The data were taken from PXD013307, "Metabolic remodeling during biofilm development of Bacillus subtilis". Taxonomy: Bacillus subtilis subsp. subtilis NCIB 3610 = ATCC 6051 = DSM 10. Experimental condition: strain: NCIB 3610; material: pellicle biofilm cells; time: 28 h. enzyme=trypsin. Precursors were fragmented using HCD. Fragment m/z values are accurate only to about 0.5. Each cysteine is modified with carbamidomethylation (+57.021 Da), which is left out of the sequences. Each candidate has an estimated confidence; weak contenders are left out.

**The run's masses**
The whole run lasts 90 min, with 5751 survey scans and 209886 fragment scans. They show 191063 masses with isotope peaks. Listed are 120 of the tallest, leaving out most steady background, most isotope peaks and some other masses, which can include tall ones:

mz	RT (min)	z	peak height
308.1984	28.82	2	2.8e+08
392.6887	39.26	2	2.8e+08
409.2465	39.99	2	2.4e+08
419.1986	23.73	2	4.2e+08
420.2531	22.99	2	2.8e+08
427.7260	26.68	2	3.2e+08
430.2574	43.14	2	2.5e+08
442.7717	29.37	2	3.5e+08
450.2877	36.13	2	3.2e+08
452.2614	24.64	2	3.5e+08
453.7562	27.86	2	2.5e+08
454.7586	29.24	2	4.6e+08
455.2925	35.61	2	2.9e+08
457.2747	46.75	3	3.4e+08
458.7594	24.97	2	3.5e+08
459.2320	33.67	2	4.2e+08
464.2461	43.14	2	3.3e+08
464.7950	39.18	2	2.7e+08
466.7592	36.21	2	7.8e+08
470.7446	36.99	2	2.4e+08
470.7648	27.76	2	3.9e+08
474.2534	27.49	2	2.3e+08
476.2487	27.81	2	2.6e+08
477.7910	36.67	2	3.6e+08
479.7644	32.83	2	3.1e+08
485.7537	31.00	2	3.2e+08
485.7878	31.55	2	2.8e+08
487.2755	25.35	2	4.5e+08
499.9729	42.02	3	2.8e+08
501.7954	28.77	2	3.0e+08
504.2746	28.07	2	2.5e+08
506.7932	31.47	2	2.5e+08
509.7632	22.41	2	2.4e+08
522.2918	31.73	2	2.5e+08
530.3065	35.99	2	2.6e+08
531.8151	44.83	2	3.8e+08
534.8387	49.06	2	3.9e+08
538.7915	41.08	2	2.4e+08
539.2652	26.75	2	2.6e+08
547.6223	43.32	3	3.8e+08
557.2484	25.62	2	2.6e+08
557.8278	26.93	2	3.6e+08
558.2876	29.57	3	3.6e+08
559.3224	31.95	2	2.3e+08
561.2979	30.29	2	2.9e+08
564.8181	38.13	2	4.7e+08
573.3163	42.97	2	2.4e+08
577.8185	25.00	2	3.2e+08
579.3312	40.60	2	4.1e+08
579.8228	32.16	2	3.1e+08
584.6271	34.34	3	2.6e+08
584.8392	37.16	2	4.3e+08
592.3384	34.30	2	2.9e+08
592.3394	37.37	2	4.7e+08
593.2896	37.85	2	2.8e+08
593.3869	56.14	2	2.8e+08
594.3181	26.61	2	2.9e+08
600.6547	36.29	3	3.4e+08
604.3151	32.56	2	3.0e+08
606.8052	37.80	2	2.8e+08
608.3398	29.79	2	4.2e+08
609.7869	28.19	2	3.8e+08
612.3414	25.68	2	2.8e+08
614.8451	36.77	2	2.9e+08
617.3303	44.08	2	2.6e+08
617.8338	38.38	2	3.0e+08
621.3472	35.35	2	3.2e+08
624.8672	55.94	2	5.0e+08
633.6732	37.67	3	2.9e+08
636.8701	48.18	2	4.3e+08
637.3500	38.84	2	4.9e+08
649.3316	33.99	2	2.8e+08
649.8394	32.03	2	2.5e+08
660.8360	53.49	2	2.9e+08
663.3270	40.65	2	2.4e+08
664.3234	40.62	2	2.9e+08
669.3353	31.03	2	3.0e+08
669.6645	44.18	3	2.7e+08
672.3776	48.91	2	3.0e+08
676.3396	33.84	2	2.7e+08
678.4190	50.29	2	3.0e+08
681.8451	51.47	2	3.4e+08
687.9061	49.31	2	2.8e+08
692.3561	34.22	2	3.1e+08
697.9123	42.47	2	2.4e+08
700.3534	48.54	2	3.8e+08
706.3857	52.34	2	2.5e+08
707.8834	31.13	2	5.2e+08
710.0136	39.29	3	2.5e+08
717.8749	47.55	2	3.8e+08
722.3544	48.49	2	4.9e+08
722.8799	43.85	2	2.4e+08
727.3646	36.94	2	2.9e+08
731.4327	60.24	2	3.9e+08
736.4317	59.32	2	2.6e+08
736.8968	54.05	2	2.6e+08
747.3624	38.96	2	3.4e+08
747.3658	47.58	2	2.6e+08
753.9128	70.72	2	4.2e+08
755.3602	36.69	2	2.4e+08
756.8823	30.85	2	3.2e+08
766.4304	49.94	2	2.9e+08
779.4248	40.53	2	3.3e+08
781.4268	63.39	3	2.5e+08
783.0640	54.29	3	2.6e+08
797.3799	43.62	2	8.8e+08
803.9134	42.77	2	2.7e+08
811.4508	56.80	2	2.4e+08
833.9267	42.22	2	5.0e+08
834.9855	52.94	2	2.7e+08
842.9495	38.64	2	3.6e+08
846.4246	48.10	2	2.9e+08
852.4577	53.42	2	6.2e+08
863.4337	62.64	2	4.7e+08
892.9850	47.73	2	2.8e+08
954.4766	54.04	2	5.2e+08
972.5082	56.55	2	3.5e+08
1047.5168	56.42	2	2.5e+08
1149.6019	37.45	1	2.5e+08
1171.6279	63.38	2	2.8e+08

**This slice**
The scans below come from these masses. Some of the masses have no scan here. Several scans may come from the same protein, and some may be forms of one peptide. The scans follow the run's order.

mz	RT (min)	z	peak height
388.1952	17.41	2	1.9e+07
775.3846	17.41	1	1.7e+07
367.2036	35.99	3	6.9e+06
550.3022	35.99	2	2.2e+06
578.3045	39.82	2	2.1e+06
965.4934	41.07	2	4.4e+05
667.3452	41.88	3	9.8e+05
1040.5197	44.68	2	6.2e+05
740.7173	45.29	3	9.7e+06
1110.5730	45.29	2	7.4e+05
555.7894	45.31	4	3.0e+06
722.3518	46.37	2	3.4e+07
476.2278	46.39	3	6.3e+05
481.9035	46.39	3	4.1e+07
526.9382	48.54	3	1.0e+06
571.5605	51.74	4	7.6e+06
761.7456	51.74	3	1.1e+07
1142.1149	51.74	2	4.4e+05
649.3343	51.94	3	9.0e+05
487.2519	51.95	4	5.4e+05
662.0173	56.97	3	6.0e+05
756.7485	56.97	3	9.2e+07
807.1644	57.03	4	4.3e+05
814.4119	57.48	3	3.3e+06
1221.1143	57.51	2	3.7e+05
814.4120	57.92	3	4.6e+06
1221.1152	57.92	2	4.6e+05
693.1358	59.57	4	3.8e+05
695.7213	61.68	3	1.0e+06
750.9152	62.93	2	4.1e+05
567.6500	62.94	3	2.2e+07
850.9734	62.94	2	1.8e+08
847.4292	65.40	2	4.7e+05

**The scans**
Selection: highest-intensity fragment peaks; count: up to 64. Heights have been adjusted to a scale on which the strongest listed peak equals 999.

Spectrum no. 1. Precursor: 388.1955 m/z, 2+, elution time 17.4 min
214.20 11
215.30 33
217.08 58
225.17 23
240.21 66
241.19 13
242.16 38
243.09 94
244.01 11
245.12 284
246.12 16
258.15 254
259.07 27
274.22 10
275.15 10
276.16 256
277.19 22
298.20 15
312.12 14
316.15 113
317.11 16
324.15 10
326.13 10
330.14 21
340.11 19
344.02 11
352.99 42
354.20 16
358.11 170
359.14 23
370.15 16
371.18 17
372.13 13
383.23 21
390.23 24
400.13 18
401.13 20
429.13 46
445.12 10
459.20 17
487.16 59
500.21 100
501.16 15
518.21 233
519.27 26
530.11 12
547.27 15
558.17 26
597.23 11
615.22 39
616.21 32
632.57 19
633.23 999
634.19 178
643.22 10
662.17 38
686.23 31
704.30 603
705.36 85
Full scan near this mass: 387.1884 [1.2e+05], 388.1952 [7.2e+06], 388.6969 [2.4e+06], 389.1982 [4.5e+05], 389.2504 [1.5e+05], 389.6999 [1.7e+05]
Peak assignments: 276.16 [y2 +EK], 518.21 [y4 +EL], 633.23 [y5 +D], 704.30 [y6 +A], 500.21 [b5], 615.22 [y5-H2O], 686.23 [y6-H2O], 240.21 [b3-H2O], 258.15 [b3 or y2-H2O], 501.16 [b5 M+1], 519.27 [y4 M+1], 634.19 [y5 M+1], 705.36 [y6 M+1]
Ranked matches:
1. AADELEK: 95%

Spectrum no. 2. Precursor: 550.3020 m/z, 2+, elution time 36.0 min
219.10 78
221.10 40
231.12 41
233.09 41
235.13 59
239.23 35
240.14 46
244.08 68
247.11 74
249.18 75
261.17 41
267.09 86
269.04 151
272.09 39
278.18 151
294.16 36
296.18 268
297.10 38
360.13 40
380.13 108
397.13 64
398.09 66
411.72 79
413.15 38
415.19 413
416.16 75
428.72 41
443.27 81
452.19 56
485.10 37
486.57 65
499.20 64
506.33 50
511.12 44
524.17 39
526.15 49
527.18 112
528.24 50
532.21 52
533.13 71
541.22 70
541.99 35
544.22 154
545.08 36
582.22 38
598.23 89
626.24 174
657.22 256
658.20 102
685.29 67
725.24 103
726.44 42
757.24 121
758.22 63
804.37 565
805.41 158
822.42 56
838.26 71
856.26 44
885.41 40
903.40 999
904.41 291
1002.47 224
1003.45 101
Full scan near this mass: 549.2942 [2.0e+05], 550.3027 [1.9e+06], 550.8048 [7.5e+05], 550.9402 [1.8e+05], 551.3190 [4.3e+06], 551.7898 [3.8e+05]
Peak assignments: 415.19 [y3 +HMK], 544.22 [y4 +E], 657.22 [y5 +L], 804.37 [y6 +F], 903.40 [y7 +V], 452.19 [y7²⁺], 1002.47 [y8 +V], 296.18 [b3 +PVV], 443.27 [b4 +F], 685.29 [b6 +LE], 822.42 [b7 +H], 261.17 [y2-NH3], 397.13 [y3-H2O], 526.15 [y4-H2O], 527.18 [y4-NH3], 885.41 [y7-H2O], 278.18 [b3-H2O or y2], 416.16 [y3 M+1], 528.24 [y4-NH3 M+1], 545.08 [y4 M+1], 658.20 [y5 M+1], 805.41 [y6 M+1], 904.41 [y7 M+1], 1003.45 [y8 M+1]
Ranked matches:
1. PVVFLEHMK: 99%

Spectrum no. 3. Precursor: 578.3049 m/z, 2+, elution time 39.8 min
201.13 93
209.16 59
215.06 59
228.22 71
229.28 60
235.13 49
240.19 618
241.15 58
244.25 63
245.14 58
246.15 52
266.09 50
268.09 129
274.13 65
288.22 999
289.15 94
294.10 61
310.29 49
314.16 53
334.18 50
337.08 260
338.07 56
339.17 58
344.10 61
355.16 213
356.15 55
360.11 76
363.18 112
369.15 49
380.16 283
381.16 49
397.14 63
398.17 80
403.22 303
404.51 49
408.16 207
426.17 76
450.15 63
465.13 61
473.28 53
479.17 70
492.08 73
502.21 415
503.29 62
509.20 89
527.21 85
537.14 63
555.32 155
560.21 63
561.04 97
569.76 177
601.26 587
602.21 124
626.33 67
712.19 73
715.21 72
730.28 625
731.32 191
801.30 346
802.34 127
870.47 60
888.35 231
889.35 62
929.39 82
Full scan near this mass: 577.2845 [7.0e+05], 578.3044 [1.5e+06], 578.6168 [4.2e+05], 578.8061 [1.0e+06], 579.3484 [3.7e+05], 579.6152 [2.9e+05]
Peak assignments: 288.22 [y2 +LR], 403.22 [y3 +D], 502.21 [y4 +V], 601.26 [y5 +V], 730.28 [y6 +E], 801.30 [y7 +A], 888.35 [y8 +S], 268.09 [b3 +D(-18.01)GI], 355.16 [b4 +S], 426.17 [b5 +A], 555.32 [b6 +E], 870.47 [y8-H2O], 337.08 [b4-H2O], 408.16 [b5-H2O], 537.14 [b6-H2O], 240.19 [a3], 398.17 [a5], 527.21 [a6], 356.15 [b4 M+1], 503.29 [y4 M+1], 602.21 [y5 M+1], 731.32 [y6 M+1], 802.34 [y7 M+1], 889.35 [y8 M+1]
Ranked matches:
1. D(-18.01)GISAEVVDLR: 75%
2. DGIS(-18.01)AEVVDLR: 5%
3. something unlisted: 20%
The fragments leave the site open.

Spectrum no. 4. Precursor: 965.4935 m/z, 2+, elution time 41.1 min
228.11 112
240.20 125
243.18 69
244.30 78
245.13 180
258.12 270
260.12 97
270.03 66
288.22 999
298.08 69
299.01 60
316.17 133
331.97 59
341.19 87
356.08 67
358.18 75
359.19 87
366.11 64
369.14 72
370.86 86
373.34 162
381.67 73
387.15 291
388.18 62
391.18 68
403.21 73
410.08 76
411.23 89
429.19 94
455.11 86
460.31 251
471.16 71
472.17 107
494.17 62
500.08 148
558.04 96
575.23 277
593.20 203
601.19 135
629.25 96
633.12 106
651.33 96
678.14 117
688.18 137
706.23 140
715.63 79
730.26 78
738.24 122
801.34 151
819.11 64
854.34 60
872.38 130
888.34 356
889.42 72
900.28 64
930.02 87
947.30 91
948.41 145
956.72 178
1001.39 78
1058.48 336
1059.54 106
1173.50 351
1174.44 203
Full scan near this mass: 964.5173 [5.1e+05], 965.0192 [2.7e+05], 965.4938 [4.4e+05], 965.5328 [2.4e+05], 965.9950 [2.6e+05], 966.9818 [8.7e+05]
Peak assignments: 288.22 [y2 +LR], 403.21 [y3 +D], 730.26 [y6 +EVV], 801.34 [y7 +A], 888.34 [y8 +S], 1001.39 [y9 +I], 1058.48 [y10 +G], 1173.50 [y11 +D], 651.33 [y12²⁺ +K], 930.02 [y17²⁺], 258.12 [b3 +AAD], 387.15 [b4 +E], 500.08 [b5 +L], 629.25 [b6 +E], 872.38 [b8 +KD], 270.03 [y2-H2O], 240.20 [b3-H2O], 369.14 [b4-H2O], 854.34 [b8-H2O], 359.19 [a4], 472.17 [a5], 601.19 [y5 or a6], 956.72 [p-H2O²⁺], 388.18 [b4 M+1], 889.42 [y8 M+1], 1059.54 [y10 M+1], 1174.44 [y11 M+1]
Ranked matches:
1. AADELEKDGISAEVVDLR: 99%

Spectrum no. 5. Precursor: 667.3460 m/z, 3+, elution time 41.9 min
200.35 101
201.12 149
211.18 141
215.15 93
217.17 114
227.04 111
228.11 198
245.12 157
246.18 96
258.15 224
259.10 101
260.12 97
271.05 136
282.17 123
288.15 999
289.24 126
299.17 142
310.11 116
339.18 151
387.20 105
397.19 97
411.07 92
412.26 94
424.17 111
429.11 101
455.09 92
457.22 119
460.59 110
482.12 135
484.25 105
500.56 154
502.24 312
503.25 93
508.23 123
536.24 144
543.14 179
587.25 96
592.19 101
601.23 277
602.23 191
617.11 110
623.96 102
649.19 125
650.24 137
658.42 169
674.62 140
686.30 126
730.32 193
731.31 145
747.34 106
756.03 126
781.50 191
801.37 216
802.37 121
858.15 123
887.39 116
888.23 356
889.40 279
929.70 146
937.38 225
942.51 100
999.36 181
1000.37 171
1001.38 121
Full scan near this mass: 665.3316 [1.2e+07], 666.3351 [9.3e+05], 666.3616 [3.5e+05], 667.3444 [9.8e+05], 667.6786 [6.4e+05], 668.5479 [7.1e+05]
Compared with scan 4, this peptide measures about 70.04 Da heavier. The peaks in common include that scan's y2, y6, y7 and y8. Shifted by that mass, divided by the ion's charge: that scan's y12²⁺ to 686.30.
Peak assignments: 288.15 [y2 +LR], 502.24 [y4 +VD], 730.32 [y6 +EV], 801.37 [y7 +A], 888.23 [y8 +S], 587.25 [y11²⁺ +DGI], 686.30 [y12²⁺ +K(+70.04)], 929.70 [y16²⁺], 999.36 [b9], 484.25 [y4-H2O], 482.12 [b5-H2O], 601.23 [y5 or a6], 503.25 [y4 M+1], 802.37 [y7 M+1]
Ranked matches:
1. AADELEK(+70.04)DGISAEVVDLR: 90%

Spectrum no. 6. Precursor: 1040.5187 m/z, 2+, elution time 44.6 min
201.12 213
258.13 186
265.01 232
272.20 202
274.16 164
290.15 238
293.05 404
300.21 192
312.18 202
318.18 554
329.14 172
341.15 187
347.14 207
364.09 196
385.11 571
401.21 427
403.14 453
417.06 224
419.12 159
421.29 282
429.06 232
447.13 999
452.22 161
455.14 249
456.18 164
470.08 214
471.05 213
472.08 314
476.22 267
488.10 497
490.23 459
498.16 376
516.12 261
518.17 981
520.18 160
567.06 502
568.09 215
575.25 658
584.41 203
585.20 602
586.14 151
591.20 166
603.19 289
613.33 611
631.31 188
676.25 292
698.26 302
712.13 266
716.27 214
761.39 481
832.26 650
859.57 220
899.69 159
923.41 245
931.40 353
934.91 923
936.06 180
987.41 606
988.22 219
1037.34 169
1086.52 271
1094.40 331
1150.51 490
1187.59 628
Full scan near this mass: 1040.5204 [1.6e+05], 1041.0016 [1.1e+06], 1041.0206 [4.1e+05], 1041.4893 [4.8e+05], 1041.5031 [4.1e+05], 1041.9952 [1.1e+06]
Peak assignments: 347.14 [y3 +SLK], 476.22 [y4 +E], 613.33 [y5 +H], 987.41 [y9], 1150.51 [y10 +Y], 403.14 [b4], 516.12 [b5 +L], 603.19 [b6 +S], 716.27 [b7 +I], 329.14 [y3-H2O], 385.11 [b4-H2O], 498.16 [b5-H2O], 585.20 [b6-H2O], 698.26 [b7-H2O], 575.25 [a6], 586.14 [b6-H2O M+1], 988.22 [y9 M+1]
Ranked matches:
1. EGTDLSIITYGAM(+15.99)VHESLK: 99%

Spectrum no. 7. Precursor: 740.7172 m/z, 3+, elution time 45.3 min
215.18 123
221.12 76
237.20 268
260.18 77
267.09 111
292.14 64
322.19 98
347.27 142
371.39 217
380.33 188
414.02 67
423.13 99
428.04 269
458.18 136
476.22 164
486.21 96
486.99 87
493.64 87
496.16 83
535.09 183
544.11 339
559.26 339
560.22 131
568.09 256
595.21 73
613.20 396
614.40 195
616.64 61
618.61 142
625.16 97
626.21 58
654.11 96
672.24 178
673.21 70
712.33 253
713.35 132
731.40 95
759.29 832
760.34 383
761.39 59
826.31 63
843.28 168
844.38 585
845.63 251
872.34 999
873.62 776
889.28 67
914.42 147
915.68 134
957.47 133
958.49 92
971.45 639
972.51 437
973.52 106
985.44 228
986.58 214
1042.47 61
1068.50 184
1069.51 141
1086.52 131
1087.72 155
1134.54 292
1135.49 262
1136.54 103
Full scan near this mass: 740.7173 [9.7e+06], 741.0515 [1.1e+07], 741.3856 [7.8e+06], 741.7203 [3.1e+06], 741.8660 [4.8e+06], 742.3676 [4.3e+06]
Against scan 6, the neutral mass is about 140.11 Da heavier. The peaks in common include that scan's y3, y4 and y5.
Peak assignments: 260.18 [y2 +LK], 347.27 [y3 +S], 476.22 [y4 +E], 613.20 [y5 +H], 712.33 [y6 +V], 843.28 [y7 +M], 914.42 [y8 +A], 971.45 [y9 +G], 486.21 [y9²⁺], 1134.54 [y10 +Y], 731.40 [y13²⁺ +IIT], 889.28 [y16²⁺ +DLS], 559.26 [b5], 672.24 [b6 +L], 759.29 [b7 +S], 380.33 [b7²⁺], 872.34 [b8 +I], 985.44 [b9 +I], 1086.52 [b10 +T], 544.11 [b10²⁺], 595.21 [y5-H2O], 826.31 [y7-NH3], 1068.50 [b10-H2O], 844.38 [a8], 957.47 [a9], 458.18 [y4-H2O or y8²⁺], 560.22 [b5 M+1], 673.21 [b6 M+1], 713.35 [y6 M+1], 760.34 [b7 M+1], 972.51 [y9 M+1], 1069.51 [b10-H2O M+1], 1135.49 [y10 M+1]
Ranked matches:
1. REGTDLSIITYGAMVHESLK: 99%

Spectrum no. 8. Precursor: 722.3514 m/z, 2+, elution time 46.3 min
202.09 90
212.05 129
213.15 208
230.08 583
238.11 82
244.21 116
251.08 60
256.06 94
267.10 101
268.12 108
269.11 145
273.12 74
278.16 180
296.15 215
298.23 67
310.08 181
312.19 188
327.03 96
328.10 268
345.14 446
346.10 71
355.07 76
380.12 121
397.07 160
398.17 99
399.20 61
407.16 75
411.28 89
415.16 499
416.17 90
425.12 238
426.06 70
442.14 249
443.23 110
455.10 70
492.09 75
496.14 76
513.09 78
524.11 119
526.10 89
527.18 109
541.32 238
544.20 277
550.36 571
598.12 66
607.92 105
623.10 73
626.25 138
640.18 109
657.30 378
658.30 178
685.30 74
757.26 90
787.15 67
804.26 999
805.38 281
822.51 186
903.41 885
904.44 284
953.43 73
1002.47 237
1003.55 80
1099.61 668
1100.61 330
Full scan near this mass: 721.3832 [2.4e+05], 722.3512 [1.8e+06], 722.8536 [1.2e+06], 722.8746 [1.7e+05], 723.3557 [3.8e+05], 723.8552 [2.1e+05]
Against scan 2, this peptide measures about 344.10 Da heavier. Recurring here: that scan's y3, y4, y5, y6, y7 and y8. Shifted by that mass: scan 2's b3 to 640.18 (b6 here).
Peak assignments: 278.16 [y2 +MK], 415.16 [y3 +H], 544.20 [y4 +E], 657.30 [y5 +L], 804.26 [y6 +F], 903.41 [y7 +V], 1002.47 [y8 +V], 1099.61 [y9 +P], 550.36 [y9²⁺], 607.92 [y10²⁺ +D], 230.08 [b2 +DN], 345.14 [b3 +D], 442.14 [b4 +P], 640.18 [b6 +VV], 527.18 [y4-NH3], 212.05 [b2-H2O], 327.03 [b3-H2O], 328.10 [b3-NH3], 425.12 [b4-NH3], 524.11 [b5-NH3], 623.10 [b6-NH3], 202.09 [a2], 513.09 [a5], 541.32 [b5 or y9-H2O²⁺], 416.17 [y3 M+1], 426.06 [b4-NH3 M+1], 658.30 [y5 M+1], 805.38 [y6 M+1], 904.44 [y7 M+1], 1003.55 [y8 M+1], 1100.61 [y9 M+1]
Ranked matches:
1. DNDPVVFLEHMK: 99%

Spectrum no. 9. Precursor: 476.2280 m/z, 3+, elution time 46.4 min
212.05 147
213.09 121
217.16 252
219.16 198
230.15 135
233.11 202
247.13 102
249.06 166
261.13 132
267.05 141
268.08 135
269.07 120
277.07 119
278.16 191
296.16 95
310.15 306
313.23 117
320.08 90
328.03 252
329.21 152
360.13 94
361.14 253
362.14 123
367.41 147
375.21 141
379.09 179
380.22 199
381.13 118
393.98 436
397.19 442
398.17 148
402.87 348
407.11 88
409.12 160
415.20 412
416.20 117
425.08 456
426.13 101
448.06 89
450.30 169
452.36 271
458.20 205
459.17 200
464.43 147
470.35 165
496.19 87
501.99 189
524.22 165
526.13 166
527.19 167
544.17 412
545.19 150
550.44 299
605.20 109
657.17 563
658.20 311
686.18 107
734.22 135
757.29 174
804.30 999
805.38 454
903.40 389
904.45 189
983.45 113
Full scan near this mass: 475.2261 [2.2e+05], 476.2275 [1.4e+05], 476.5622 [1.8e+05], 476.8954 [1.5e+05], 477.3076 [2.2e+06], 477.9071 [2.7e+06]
Relative to scan 8, this peptide measures about 17.03 Da lighter. Shared peaks include scan 8's y2, y3, y4, y5, y6, y7 and y9²⁺. Shifted by that mass: that scan's b3 to 328.03, b4 to 425.08.
Peak assignments: 278.16 [y2 +MK], 415.20 [y3 +H], 544.17 [y4 +E], 657.17 [y5 +L], 804.30 [y6 +F], 402.87 [y6²⁺], 903.40 [y7 +V], 452.36 [y7²⁺], 501.99 [y8²⁺ +V], 550.44 [y9²⁺ +P], 328.03 [b3 +DN(-17.03)D], 425.08 [b4 +P], 524.22 [b5 +V], 397.19 [y3-H2O], 527.19 [y4-NH3], 407.11 [b4-H2O], 605.20 [b6-H2O], 496.19 [a5], 470.35 [p-H2O³⁺], 416.20 [y3 M+1], 426.13 [b4 M+1], 545.19 [y4 M+1], 658.20 [y5 M+1], 805.38 [y6 M+1], 904.45 [y7 M+1]
Ranked matches:
1. DN(-17.03)DPVVFLEHMK: 70%
2. something unlisted: 30%

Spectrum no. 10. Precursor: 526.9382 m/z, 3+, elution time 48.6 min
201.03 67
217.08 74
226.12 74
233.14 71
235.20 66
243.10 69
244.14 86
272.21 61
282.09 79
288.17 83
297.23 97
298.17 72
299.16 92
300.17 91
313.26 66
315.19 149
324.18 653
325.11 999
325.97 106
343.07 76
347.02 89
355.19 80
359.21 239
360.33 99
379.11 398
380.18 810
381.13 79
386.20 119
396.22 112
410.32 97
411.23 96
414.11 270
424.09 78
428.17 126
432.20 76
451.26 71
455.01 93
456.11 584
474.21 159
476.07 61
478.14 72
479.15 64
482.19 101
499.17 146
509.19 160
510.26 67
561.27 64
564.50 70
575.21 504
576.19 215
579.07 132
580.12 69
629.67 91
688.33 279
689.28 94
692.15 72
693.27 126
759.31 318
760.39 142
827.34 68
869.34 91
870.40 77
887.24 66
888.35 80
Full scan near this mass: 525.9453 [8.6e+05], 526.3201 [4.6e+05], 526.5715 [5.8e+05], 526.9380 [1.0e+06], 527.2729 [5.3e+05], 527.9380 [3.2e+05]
Peak assignments: 288.17 [y2 +LR], 359.21 [y3 +A], 474.21 [y4 +D], 575.21 [y5 +T], 688.33 [y6 +I], 759.31 [y7 +A], 380.18 [y7²⁺], 432.20 [b4], 579.07 [b5 +M(+15.99)], 692.15 [b6 +I], 414.11 [b4-H2O], 576.19 [y5 M+1], 689.28 [y6 M+1], 760.39 [y7 M+1]
Ranked matches:
1. AQMTM(+15.99)IQAITDALR: 80%
2. AQM(+15.99)TMIQAITDALR: 15%
The fragments leave the site open.

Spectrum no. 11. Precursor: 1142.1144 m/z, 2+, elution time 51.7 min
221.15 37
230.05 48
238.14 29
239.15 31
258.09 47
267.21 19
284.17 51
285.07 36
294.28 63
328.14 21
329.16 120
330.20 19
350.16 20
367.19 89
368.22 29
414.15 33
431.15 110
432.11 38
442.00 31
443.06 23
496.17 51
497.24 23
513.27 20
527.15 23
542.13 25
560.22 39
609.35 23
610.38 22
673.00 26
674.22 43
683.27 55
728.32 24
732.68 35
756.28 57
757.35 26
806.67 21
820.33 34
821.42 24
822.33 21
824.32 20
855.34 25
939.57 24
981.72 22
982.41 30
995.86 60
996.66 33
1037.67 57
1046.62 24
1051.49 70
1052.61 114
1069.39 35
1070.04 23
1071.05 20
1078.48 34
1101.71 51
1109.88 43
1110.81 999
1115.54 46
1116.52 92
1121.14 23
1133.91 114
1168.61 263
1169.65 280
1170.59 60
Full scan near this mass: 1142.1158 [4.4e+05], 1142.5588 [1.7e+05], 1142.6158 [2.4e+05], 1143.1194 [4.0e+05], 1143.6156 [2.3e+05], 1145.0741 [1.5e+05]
Peak assignments: 431.15 [y3 +HM(+15.99)K], 560.22 [y4 +E], 820.33 [y6 +FL], 1115.54 [y9 +PVV], 284.17 [b3 +GLL], 939.57 [b9], 1168.61 [b11 +ND], 414.15 [y3-NH3], 542.13 [y4-H2O], 1133.91 [p-NH3²⁺], 432.11 [y3 M+1]
Ranked matches:
1. GLLISAIRDNDPVVFLEHM(+15.99)K: 99%

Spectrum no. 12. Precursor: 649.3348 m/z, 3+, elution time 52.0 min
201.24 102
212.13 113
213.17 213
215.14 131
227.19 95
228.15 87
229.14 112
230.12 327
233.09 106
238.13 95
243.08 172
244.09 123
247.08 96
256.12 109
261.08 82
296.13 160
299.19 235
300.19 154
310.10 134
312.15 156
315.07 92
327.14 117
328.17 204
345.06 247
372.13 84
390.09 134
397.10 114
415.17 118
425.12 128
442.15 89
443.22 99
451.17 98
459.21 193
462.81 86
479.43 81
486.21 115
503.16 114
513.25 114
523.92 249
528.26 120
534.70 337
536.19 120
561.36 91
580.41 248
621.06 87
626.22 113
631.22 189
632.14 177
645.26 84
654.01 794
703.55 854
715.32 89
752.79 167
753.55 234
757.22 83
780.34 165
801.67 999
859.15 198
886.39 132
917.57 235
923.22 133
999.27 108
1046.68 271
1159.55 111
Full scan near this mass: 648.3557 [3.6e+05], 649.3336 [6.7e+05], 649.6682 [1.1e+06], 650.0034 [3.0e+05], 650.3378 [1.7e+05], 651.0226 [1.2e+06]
Against scan 8, this peptide measures about 502.29 Da heavier. The peaks in common include scan 8's b2, b3 and b4. Shifted by that mass, divided by the ion's charge: that scan's y2 to 780.34 (y5 here), y3 to 917.57 (y6 here), y4 to 1046.68 (y7 here), y5 to 1159.55 (y8 here), y9²⁺ to 801.67 (y12²⁺ here).
Peak assignments: 780.34 [y5], 917.57 [y6 +H], 1046.68 [y7 +E], 523.92 [y7²⁺], 1159.55 [y8 +L], 580.41 [y8²⁺], 654.01 [y9²⁺ +F], 703.55 [y10²⁺ +V], 801.67 [y12²⁺ +PV], 534.70 [y12³⁺], 859.15 [y13²⁺ +D], 230.12 [b2 +DN], 345.06 [b3 +D], 442.15 [b4 +P], 886.39 [b14²⁺], 212.13 [b2-H2O], 327.14 [b3-H2O], 328.17 [b3-NH3], 425.12 [b4-NH3], 451.17 [y3 or b8²⁺]
Ranked matches:
1. DNDPVVFLEHMK(+70.04)LYR: 65%
2. something unlisted: 35%

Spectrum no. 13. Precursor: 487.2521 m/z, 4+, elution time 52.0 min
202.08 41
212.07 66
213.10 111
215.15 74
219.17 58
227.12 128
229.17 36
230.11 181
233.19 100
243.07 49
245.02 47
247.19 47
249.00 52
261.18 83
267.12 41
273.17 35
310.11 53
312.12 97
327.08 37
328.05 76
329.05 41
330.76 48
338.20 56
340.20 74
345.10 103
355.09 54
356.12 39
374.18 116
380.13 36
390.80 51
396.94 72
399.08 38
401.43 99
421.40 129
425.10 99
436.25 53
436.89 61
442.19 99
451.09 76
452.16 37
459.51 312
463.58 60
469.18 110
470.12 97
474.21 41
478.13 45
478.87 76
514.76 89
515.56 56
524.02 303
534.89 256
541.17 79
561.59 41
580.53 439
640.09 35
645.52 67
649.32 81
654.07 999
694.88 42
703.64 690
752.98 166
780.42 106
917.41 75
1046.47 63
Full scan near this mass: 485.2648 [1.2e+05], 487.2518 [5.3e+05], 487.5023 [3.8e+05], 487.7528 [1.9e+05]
Compared with scan 8, the neutral mass is about 502.29 Da heavier. The peaks in common include that scan's b2, b3 and b4. Moved by the same mass: that scan's y2 to 780.42 (y5 here), y3 to 917.41 (y6 here), y4 to 1046.47 (y7 here).
Peak assignments: 338.20 [y2 +YR], 780.42 [y5 +MK(+70.04)L], 390.80 [y5²⁺], 917.41 [y6 +H], 459.51 [y6²⁺], 1046.47 [y7 +E], 524.02 [y7²⁺], 580.53 [y8²⁺ +L], 654.07 [y9²⁺ +F], 703.64 [y10²⁺ +V], 752.98 [y11²⁺ +V], 534.89 [y12³⁺ +P], 230.11 [b2 +DN], 345.10 [b3 +D], 442.19 [b4 +P], 541.17 [b5 +V], 514.76 [y7-H2O²⁺], 212.07 [b2-H2O], 213.10 [b2-NH3], 327.08 [b3-H2O], 328.05 [b3-NH3], 425.10 [b4-NH3], 202.08 [a2], 649.32 [y4 or b11²⁺]
Ranked matches:
1. DNDPVVFLEHMK(+70.04)LYR: 85%
2. something unlisted: 15%

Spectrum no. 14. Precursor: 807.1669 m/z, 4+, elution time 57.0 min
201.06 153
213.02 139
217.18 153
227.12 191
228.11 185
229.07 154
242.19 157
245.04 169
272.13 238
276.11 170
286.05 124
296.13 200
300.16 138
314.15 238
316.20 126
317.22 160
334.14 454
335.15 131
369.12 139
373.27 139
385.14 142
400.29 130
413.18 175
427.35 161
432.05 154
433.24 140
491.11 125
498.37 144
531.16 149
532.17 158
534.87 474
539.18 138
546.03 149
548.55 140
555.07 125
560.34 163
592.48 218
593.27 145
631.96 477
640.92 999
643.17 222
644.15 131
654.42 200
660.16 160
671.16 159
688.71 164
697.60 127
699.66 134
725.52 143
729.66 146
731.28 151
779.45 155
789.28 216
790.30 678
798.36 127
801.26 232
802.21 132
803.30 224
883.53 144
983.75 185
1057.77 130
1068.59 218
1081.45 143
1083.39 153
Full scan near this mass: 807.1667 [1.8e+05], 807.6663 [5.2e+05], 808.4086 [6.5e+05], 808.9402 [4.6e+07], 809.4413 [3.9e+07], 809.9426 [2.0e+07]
Peak assignments: 1068.59 [y9], 534.87 [y9²⁺], 592.48 [y10²⁺ +N(+0.98)], 640.92 [y11²⁺ +P], 697.60 [y12²⁺ +L], 790.30 [y13²⁺ +W], 883.53 [y15²⁺ +SV], 983.75 [y17²⁺ +AE], 242.19 [b3 +VAA], 654.42 [b7], 801.26 [b8 +F], 802.21 [b8 M+1]
Ranked matches:
1. VAAPDTVFPFSQAESVWLPN(+0.98)HKDVLETAR: 90%

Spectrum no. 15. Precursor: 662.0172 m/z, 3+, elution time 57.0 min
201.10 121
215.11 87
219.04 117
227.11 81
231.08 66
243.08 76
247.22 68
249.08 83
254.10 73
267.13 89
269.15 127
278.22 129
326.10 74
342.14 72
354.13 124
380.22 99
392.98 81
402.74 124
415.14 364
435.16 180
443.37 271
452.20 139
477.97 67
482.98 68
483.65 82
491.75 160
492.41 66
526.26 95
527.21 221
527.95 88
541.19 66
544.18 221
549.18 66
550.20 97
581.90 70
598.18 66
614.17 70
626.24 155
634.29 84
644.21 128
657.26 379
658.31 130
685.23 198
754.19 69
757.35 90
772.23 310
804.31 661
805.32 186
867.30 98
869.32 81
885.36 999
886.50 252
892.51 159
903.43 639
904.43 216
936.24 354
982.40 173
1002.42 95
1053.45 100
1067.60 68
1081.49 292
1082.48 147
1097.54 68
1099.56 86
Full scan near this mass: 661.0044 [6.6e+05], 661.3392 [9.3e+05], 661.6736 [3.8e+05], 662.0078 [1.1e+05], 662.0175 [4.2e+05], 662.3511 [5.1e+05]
Relative to scan 8, this peptide measures about 540.34 Da heavier. The peaks in common include scan 8's y3, y4, y5, y6, y7, y8, y9 and y9²⁺. Moved by the same mass: scan 8's b3 to 885.36 (b8 here), b4 to 982.40 (b9 here).
Peak assignments: 278.22 [y2 +MK], 415.14 [y3 +H], 544.18 [y4 +E], 657.26 [y5 +L], 804.31 [y6 +F], 402.74 [y6²⁺], 903.43 [y7 +V], 452.20 [y7²⁺], 1002.42 [y8 +V], 1099.56 [y9 +P], 550.20 [y9²⁺], 892.51 [y15²⁺], 936.24 [y16²⁺ +S], 201.10 [b2 +IS], 885.36 [b8], 443.37 [b8²⁺], 982.40 [b9 +P], 491.75 [b9²⁺], 1081.49 [b10 +V], 254.10 [b3-H2O], 581.90 [b11-H2O²⁺], 658.31 [y5 M+1], 805.32 [y6 M+1], 886.50 [b8 M+1], 904.43 [y7 M+1], 1082.48 [b10 M+1]
Ranked matches:
1. ISAIRDNDPVVFLEHMK: 99%

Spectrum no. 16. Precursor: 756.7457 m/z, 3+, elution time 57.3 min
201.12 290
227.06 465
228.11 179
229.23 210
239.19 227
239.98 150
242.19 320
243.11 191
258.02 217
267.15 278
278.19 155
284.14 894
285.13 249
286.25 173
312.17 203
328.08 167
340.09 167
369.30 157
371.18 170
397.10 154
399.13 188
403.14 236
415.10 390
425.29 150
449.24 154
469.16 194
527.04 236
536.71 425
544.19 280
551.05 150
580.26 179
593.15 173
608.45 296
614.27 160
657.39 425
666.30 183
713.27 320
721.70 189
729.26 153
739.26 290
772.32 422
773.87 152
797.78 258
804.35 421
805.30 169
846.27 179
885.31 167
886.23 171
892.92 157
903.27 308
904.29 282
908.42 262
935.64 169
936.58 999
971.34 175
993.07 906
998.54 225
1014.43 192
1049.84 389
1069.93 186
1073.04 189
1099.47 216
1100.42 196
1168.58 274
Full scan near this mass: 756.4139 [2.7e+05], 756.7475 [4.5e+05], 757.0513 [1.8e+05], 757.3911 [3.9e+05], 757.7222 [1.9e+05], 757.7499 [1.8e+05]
Peak assignments: no ion series assigned
Ranked matches: unassigned

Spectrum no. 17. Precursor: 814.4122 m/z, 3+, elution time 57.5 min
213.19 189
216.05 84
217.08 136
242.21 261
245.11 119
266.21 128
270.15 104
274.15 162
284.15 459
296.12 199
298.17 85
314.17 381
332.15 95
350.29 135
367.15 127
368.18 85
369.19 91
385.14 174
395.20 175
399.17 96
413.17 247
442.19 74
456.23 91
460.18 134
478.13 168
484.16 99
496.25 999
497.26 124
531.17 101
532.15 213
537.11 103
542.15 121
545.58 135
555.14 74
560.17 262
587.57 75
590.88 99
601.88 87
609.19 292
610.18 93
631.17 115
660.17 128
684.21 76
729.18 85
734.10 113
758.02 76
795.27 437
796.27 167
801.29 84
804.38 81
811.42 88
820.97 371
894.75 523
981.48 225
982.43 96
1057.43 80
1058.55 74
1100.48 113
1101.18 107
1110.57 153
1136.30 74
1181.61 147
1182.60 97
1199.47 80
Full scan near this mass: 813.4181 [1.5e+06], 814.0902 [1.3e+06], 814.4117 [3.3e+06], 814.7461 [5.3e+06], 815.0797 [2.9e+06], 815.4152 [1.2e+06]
Relative to scan 14, the neutral mass is about 784.42 Da lighter. The peaks in common include scan 14's b3 and b8. Moved by the same mass: scan 14's y9 to 284.15 (y2 here).
Peak assignments: 284.15 [y2 +HK], 399.17 [y3 +N(+0.98)], 496.25 [y4 +P], 609.19 [y5 +L], 795.27 [y6 +W], 981.48 [y8 +SV], 1110.57 [y9 +E], 1181.61 [y10 +A], 820.97 [y14²⁺], 894.75 [y15²⁺ +F], 1100.48 [y19²⁺], 1136.30 [y20²⁺ +A], 758.02 [y20³⁺], 242.21 [b3 +VAA], 555.14 [b6 +PDT], 801.29 [b8 +VF], 266.21 [y2-H2O], 497.26 [y4 M+1], 610.18 [y5 M+1], 796.27 [y6 M+1], 982.43 [y8 M+1], 1182.60 [y10 M+1]
Ranked matches:
1. VAAPDTVFPFSQAESVWLPN(+0.98)HK: 99%

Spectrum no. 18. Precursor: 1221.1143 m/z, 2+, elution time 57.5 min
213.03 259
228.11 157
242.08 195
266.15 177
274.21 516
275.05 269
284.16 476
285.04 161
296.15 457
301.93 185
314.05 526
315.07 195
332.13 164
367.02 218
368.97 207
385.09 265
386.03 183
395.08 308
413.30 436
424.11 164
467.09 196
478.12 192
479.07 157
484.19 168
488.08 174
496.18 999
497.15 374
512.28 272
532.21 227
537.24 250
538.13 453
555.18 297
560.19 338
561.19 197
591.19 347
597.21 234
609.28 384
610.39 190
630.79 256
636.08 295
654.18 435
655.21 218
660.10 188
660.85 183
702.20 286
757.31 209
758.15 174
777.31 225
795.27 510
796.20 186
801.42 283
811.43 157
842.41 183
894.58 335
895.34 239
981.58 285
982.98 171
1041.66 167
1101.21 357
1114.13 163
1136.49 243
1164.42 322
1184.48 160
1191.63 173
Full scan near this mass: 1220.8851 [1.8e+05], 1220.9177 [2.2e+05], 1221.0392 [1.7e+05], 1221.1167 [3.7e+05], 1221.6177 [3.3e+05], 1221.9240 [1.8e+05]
The same neutral mass as scan 17, in a different charge state and at about the same time. The peaks in common include that scan's b3, b6, b8, y2, y4, y5, y6 and y8.
Peak assignments: 284.16 [y2 +HK], 496.18 [y4 +PN(+0.98)], 609.28 [y5 +L], 795.27 [y6 +W], 981.58 [y8 +SV], 242.08 [b3 +VAA], 555.18 [b6 +PDT], 654.18 [b7 +V], 801.42 [b8 +F], 266.15 [y2-H2O], 478.12 [y4-H2O], 591.19 [y5-H2O], 777.31 [y6-H2O], 537.24 [b6-H2O], 894.58 [y7 or y15²⁺], 497.15 [y4 M+1], 610.39 [y5 M+1], 655.21 [b7 M+1], 796.20 [y6 M+1]
Ranked matches:
1. VAAPDTVFPFSQAESVWLPN(+0.98)HK: 95%

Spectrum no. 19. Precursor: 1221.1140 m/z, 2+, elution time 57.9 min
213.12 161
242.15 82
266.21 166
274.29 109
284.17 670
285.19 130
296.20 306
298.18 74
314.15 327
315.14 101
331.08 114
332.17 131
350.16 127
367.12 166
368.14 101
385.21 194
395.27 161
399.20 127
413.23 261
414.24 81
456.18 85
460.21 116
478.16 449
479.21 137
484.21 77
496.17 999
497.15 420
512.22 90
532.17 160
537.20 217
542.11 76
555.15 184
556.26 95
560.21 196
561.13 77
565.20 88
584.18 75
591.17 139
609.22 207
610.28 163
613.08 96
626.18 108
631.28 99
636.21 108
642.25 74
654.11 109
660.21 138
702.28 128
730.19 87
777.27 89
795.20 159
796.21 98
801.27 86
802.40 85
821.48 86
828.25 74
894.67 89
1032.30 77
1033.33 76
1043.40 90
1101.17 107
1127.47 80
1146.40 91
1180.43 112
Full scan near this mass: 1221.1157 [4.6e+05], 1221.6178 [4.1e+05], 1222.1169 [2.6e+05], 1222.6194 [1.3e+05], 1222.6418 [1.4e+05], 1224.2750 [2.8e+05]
The same precursor as scan 18 and at about the same time. Shared peaks include scan 18's b3, b6, b7, b8, y2, y4, y5 and y6.
Peak assignments: 284.17 [y2 +HK], 399.20 [y3 +N(+0.98)], 496.17 [y4 +P], 609.22 [y5 +L], 795.20 [y6 +W], 242.15 [b3 +VAA], 555.15 [b6 +PDT], 654.11 [b7 +V], 801.27 [b8 +F], 478.16 [y4-H2O], 591.17 [y5-H2O], 777.27 [y6-H2O], 537.20 [b6-H2O], 636.21 [b7-H2O], 626.18 [a7], 479.21 [y4-H2O M+1], 497.15 [y4 M+1], 796.21 [y6 M+1]
Ranked matches:
1. VAAPDTVFPFSQAESVWLPN(+0.98)HK: 85%
2. something unlisted: 15%

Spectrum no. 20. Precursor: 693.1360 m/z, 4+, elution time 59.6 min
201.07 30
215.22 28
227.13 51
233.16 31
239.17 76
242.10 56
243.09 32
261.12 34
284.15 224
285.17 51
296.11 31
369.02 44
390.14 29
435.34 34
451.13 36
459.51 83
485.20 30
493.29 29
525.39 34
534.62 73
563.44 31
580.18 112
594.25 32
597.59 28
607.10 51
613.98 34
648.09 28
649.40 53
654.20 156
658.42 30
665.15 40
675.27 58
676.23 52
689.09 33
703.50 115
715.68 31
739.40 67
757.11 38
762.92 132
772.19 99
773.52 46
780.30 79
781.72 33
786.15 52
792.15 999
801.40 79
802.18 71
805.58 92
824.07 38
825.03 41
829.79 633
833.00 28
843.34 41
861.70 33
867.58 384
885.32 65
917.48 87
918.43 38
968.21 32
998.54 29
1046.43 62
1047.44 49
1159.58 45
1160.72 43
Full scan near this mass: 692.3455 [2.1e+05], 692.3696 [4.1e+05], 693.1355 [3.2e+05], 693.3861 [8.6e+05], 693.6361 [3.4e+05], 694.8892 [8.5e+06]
Relative to scan 13, the neutral mass is about 823.54 Da heavier. The peaks in common include that scan's y6, y6²⁺, y7, y8²⁺, y9²⁺ and y10²⁺.
Peak assignments: 451.13 [y3 +LYR], 649.40 [y4 +K(+70.04)], 917.48 [y6 +HM], 459.51 [y6²⁺], 1046.43 [y7 +E], 1159.58 [y8 +L], 580.18 [y8²⁺], 654.20 [y9²⁺ +F], 703.50 [y10²⁺ +V], 801.40 [y12²⁺ +PV], 762.92 [y18³⁺], 792.15 [y19³⁺ +S], 829.79 [y20³⁺ +I], 867.58 [y21³⁺ +L], 284.15 [b3 +GLL], 805.58 [b21-H2O³⁺ or b15²⁺], 918.43 [y6 M+1], 1047.44 [y7 M+1]
Ranked matches:
1. GLLISAIRDNDPVVFLEHMK(+70.04)LYR: 80%
2. something unlisted: 20%

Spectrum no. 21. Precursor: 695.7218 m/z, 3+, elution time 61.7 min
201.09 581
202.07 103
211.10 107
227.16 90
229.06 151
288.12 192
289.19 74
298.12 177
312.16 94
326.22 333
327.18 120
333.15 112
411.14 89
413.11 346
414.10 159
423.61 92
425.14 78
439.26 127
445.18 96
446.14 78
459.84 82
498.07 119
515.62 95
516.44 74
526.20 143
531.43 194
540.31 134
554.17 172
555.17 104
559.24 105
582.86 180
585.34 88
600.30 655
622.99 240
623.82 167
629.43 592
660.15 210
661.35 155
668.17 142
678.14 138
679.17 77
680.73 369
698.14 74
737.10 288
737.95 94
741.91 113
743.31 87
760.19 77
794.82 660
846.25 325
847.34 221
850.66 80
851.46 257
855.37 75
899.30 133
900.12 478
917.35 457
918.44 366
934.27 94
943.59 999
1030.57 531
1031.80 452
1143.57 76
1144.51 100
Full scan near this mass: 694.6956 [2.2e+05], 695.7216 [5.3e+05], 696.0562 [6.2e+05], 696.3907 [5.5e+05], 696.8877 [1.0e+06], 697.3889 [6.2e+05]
Peak assignments: no ion series assigned
Ranked matches: no reliable match

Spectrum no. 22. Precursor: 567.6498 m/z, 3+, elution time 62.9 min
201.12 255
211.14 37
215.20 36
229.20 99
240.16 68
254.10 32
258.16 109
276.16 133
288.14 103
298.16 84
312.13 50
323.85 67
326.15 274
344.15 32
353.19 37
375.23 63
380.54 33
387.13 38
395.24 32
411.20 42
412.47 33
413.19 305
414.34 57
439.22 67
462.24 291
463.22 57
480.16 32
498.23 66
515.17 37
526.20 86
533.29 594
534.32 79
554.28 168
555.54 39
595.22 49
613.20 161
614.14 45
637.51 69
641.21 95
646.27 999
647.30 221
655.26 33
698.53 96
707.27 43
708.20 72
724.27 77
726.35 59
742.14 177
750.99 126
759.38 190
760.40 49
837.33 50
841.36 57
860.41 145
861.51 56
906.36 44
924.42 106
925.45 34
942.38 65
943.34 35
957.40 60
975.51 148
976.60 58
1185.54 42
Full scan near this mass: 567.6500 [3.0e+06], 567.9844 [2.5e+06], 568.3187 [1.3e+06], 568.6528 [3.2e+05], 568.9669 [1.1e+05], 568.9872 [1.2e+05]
Peak assignments: 276.16 [y2 +EK], 375.23 [y3 +V], 462.24 [y4 +S], 533.29 [y5 +A], 646.27 [y6 +I], 759.38 [y7 +I], 860.41 [y8 +T], 975.51 [y9 +D], 750.99 [y14²⁺], 201.12 [b2 +TV], 288.14 [b3 +S], 498.23 [b5 +PL], 613.20 [b6 +D], 726.35 [b7 +I], 841.36 [b8 +D], 942.38 [b9 +T], 258.16 [y2-H2O], 515.17 [y5-H2O], 698.53 [y13-H2O²⁺], 595.22 [b6-H2O], 924.42 [b9-H2O], 463.22 [y4 M+1], 534.32 [y5 M+1], 614.14 [b6 M+1], 647.30 [y6 M+1], 760.40 [y7 M+1], 861.51 [y8 M+1], 925.45 [b9-H2O M+1], 943.34 [b9 M+1], 976.60 [y9 M+1]
Ranked matches:
1. TVSPLDIDTIIASVEK: 99%

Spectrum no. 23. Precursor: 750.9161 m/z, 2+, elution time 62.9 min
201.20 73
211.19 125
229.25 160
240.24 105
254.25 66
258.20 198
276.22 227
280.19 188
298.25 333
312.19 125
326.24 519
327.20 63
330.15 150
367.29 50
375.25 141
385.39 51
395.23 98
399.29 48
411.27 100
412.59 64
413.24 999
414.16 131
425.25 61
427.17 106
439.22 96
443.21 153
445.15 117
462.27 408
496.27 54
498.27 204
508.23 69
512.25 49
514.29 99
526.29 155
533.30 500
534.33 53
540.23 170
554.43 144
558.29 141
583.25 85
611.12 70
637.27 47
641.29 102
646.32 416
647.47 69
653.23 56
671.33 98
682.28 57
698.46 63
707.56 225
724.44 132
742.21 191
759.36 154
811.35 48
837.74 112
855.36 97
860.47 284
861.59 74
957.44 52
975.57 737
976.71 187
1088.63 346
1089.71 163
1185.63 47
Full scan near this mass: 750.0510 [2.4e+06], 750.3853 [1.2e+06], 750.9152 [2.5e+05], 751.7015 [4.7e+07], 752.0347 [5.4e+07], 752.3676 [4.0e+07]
Against scan 22, this peptide measures about 200.11 Da lighter. The two peak together, so the shorter may have broken off the longer in the ion source. The peaks in common include scan 22's y2, y3, y4, y5, y6, y7, y8 and y9. Shifted by that mass: that scan's b5 to 298.25 (b3 here), b6 to 413.24 (b4 here), b7 to 526.29 (b5 here), b8 to 641.29 (b6 here).
Peak assignments: 276.22 [y2 +EK], 375.25 [y3 +V], 462.27 [y4 +S], 533.30 [y5 +A], 646.32 [y6 +I], 759.36 [y7 +I], 860.47 [y8 +T], 975.57 [y9 +D], 1088.63 [y10 +I], 707.56 [y13²⁺ +PLD], 298.25 [b3 +SPL], 413.24 [b4 +D], 526.29 [b5 +I], 641.29 [b6 +D], 855.36 [b8 +TI], 258.20 [y2-H2O], 445.15 [y4-NH3], 957.44 [y9-H2O], 1185.63 [y11-H2O], 698.46 [y13-H2O²⁺], 280.19 [b3-H2O], 395.23 [b4-H2O], 508.23 [b5-H2O], 724.44 [b7-H2O], 498.27 [a5], 742.21 [p-H2O²⁺], 414.16 [b4 M+1], 534.33 [y5 M+1], 647.47 [y6 M+1], 861.59 [y8 M+1], 976.71 [y9 M+1], 1089.71 [y10 M+1]
Ranked matches:
1. SPLDIDTIIASVEK: 99%

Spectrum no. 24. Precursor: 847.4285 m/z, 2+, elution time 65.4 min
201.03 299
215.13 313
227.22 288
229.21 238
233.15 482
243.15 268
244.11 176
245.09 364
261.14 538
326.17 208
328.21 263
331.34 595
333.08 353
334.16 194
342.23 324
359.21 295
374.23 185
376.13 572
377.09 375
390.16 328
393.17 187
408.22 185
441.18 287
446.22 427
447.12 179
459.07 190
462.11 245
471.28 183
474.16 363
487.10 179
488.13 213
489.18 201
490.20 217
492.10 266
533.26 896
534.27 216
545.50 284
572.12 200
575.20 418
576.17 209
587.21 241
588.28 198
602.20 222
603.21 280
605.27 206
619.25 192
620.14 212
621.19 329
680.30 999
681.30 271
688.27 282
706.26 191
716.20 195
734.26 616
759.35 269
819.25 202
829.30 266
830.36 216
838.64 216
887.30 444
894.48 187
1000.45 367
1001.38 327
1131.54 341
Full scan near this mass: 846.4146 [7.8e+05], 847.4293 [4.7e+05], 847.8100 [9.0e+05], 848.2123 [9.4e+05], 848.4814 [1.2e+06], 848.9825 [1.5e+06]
Peak assignments: 359.21 [y3 +ALR], 474.16 [y4 +D], 575.20 [y5 +T], 688.27 [y6 +I], 759.35 [y7 +A], 887.30 [y8 +Q], 1000.45 [y9 +I], 1131.54 [y10 +M], 462.11 [b4], 576.17 [y5 M+1]
Ranked matches:
1. MAQMTMIQAITDALR: 99%

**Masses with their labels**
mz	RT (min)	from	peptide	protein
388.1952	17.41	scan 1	AADELEK	pdhB
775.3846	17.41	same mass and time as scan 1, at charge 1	AADELEK	pdhB
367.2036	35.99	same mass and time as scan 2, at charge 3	PVVFLEHMK	pdhB
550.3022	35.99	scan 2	PVVFLEHMK	pdhB
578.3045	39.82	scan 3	D(-18.01)GISAEVVDLR (site uncertain)	pdhB
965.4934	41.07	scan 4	AADELEKDGISAEVVDLR	pdhB
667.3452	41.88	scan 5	AADELEK(+70.04)DGISAEVVDLR	pdhB
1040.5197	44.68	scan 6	EGTDLSIITYGAM(+15.99)VHESLK	pdhB
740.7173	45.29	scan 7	REGTDLSIITYGAMVHESLK	pdhB
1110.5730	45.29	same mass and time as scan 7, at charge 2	REGTDLSIITYGAMVHESLK	pdhB
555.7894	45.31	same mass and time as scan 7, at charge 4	REGTDLSIITYGAMVHESLK	pdhB
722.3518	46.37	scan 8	DNDPVVFLEHMK	pdhB
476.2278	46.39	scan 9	DN(-17.03)DPVVFLEHMK (uncertain)	pdhB, if the peptide is right
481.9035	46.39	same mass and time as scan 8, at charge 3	DNDPVVFLEHMK	pdhB
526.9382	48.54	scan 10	AQMTM(+15.99)IQAITDALR (site uncertain)	pdhB
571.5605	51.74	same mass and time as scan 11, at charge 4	GLLISAIRDNDPVVFLEHM(+15.99)K	pdhB
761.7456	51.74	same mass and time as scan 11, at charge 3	GLLISAIRDNDPVVFLEHM(+15.99)K	pdhB
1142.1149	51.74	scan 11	GLLISAIRDNDPVVFLEHM(+15.99)K	pdhB
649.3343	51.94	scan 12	DNDPVVFLEHMK(+70.04)LYR (uncertain)	pdhB, if the peptide is right
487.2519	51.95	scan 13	DNDPVVFLEHMK(+70.04)LYR	pdhB
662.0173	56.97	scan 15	ISAIRDNDPVVFLEHMK	pdhB
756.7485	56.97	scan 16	unknown	-
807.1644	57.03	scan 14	VAAPDTVFPFSQAESVWLPN(+0.98)HKDVLETAR	pdhB
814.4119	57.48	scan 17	VAAPDTVFPFSQAESVWLPN(+0.98)HK	pdhB
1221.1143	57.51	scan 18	VAAPDTVFPFSQAESVWLPN(+0.98)HK	pdhB
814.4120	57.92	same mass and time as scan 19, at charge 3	VAAPDTVFPFSQAESVWLPN(+0.98)HK	pdhB
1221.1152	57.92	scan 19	VAAPDTVFPFSQAESVWLPN(+0.98)HK	pdhB
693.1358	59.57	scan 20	GLLISAIRDNDPVVFLEHMK(+70.04)LYR (uncertain)	pdhB, if the peptide is right
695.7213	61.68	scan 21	unknown	-
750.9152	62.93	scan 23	SPLDIDTIIASVEK	pdhB
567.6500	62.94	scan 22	TVSPLDIDTIIASVEK	pdhB
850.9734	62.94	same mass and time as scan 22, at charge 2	TVSPLDIDTIIASVEK	pdhB
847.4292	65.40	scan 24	MAQMTMIQAITDALR	pdhB

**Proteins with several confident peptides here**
- Scans 1, 2, 3, 4, 5, 6, 7, 8, 10, 11, 13, 14, 15, 17, 18, 19, 22, 23 and 24: 16 peptides of Pyruvate dehydrogenase E1 component subunit beta (pdhB, P21882). These scans cover residues 1-15, 156-178, 200-253 and 292-320 of its 325 residues. Scans 9, 12 and 20 may belong here too.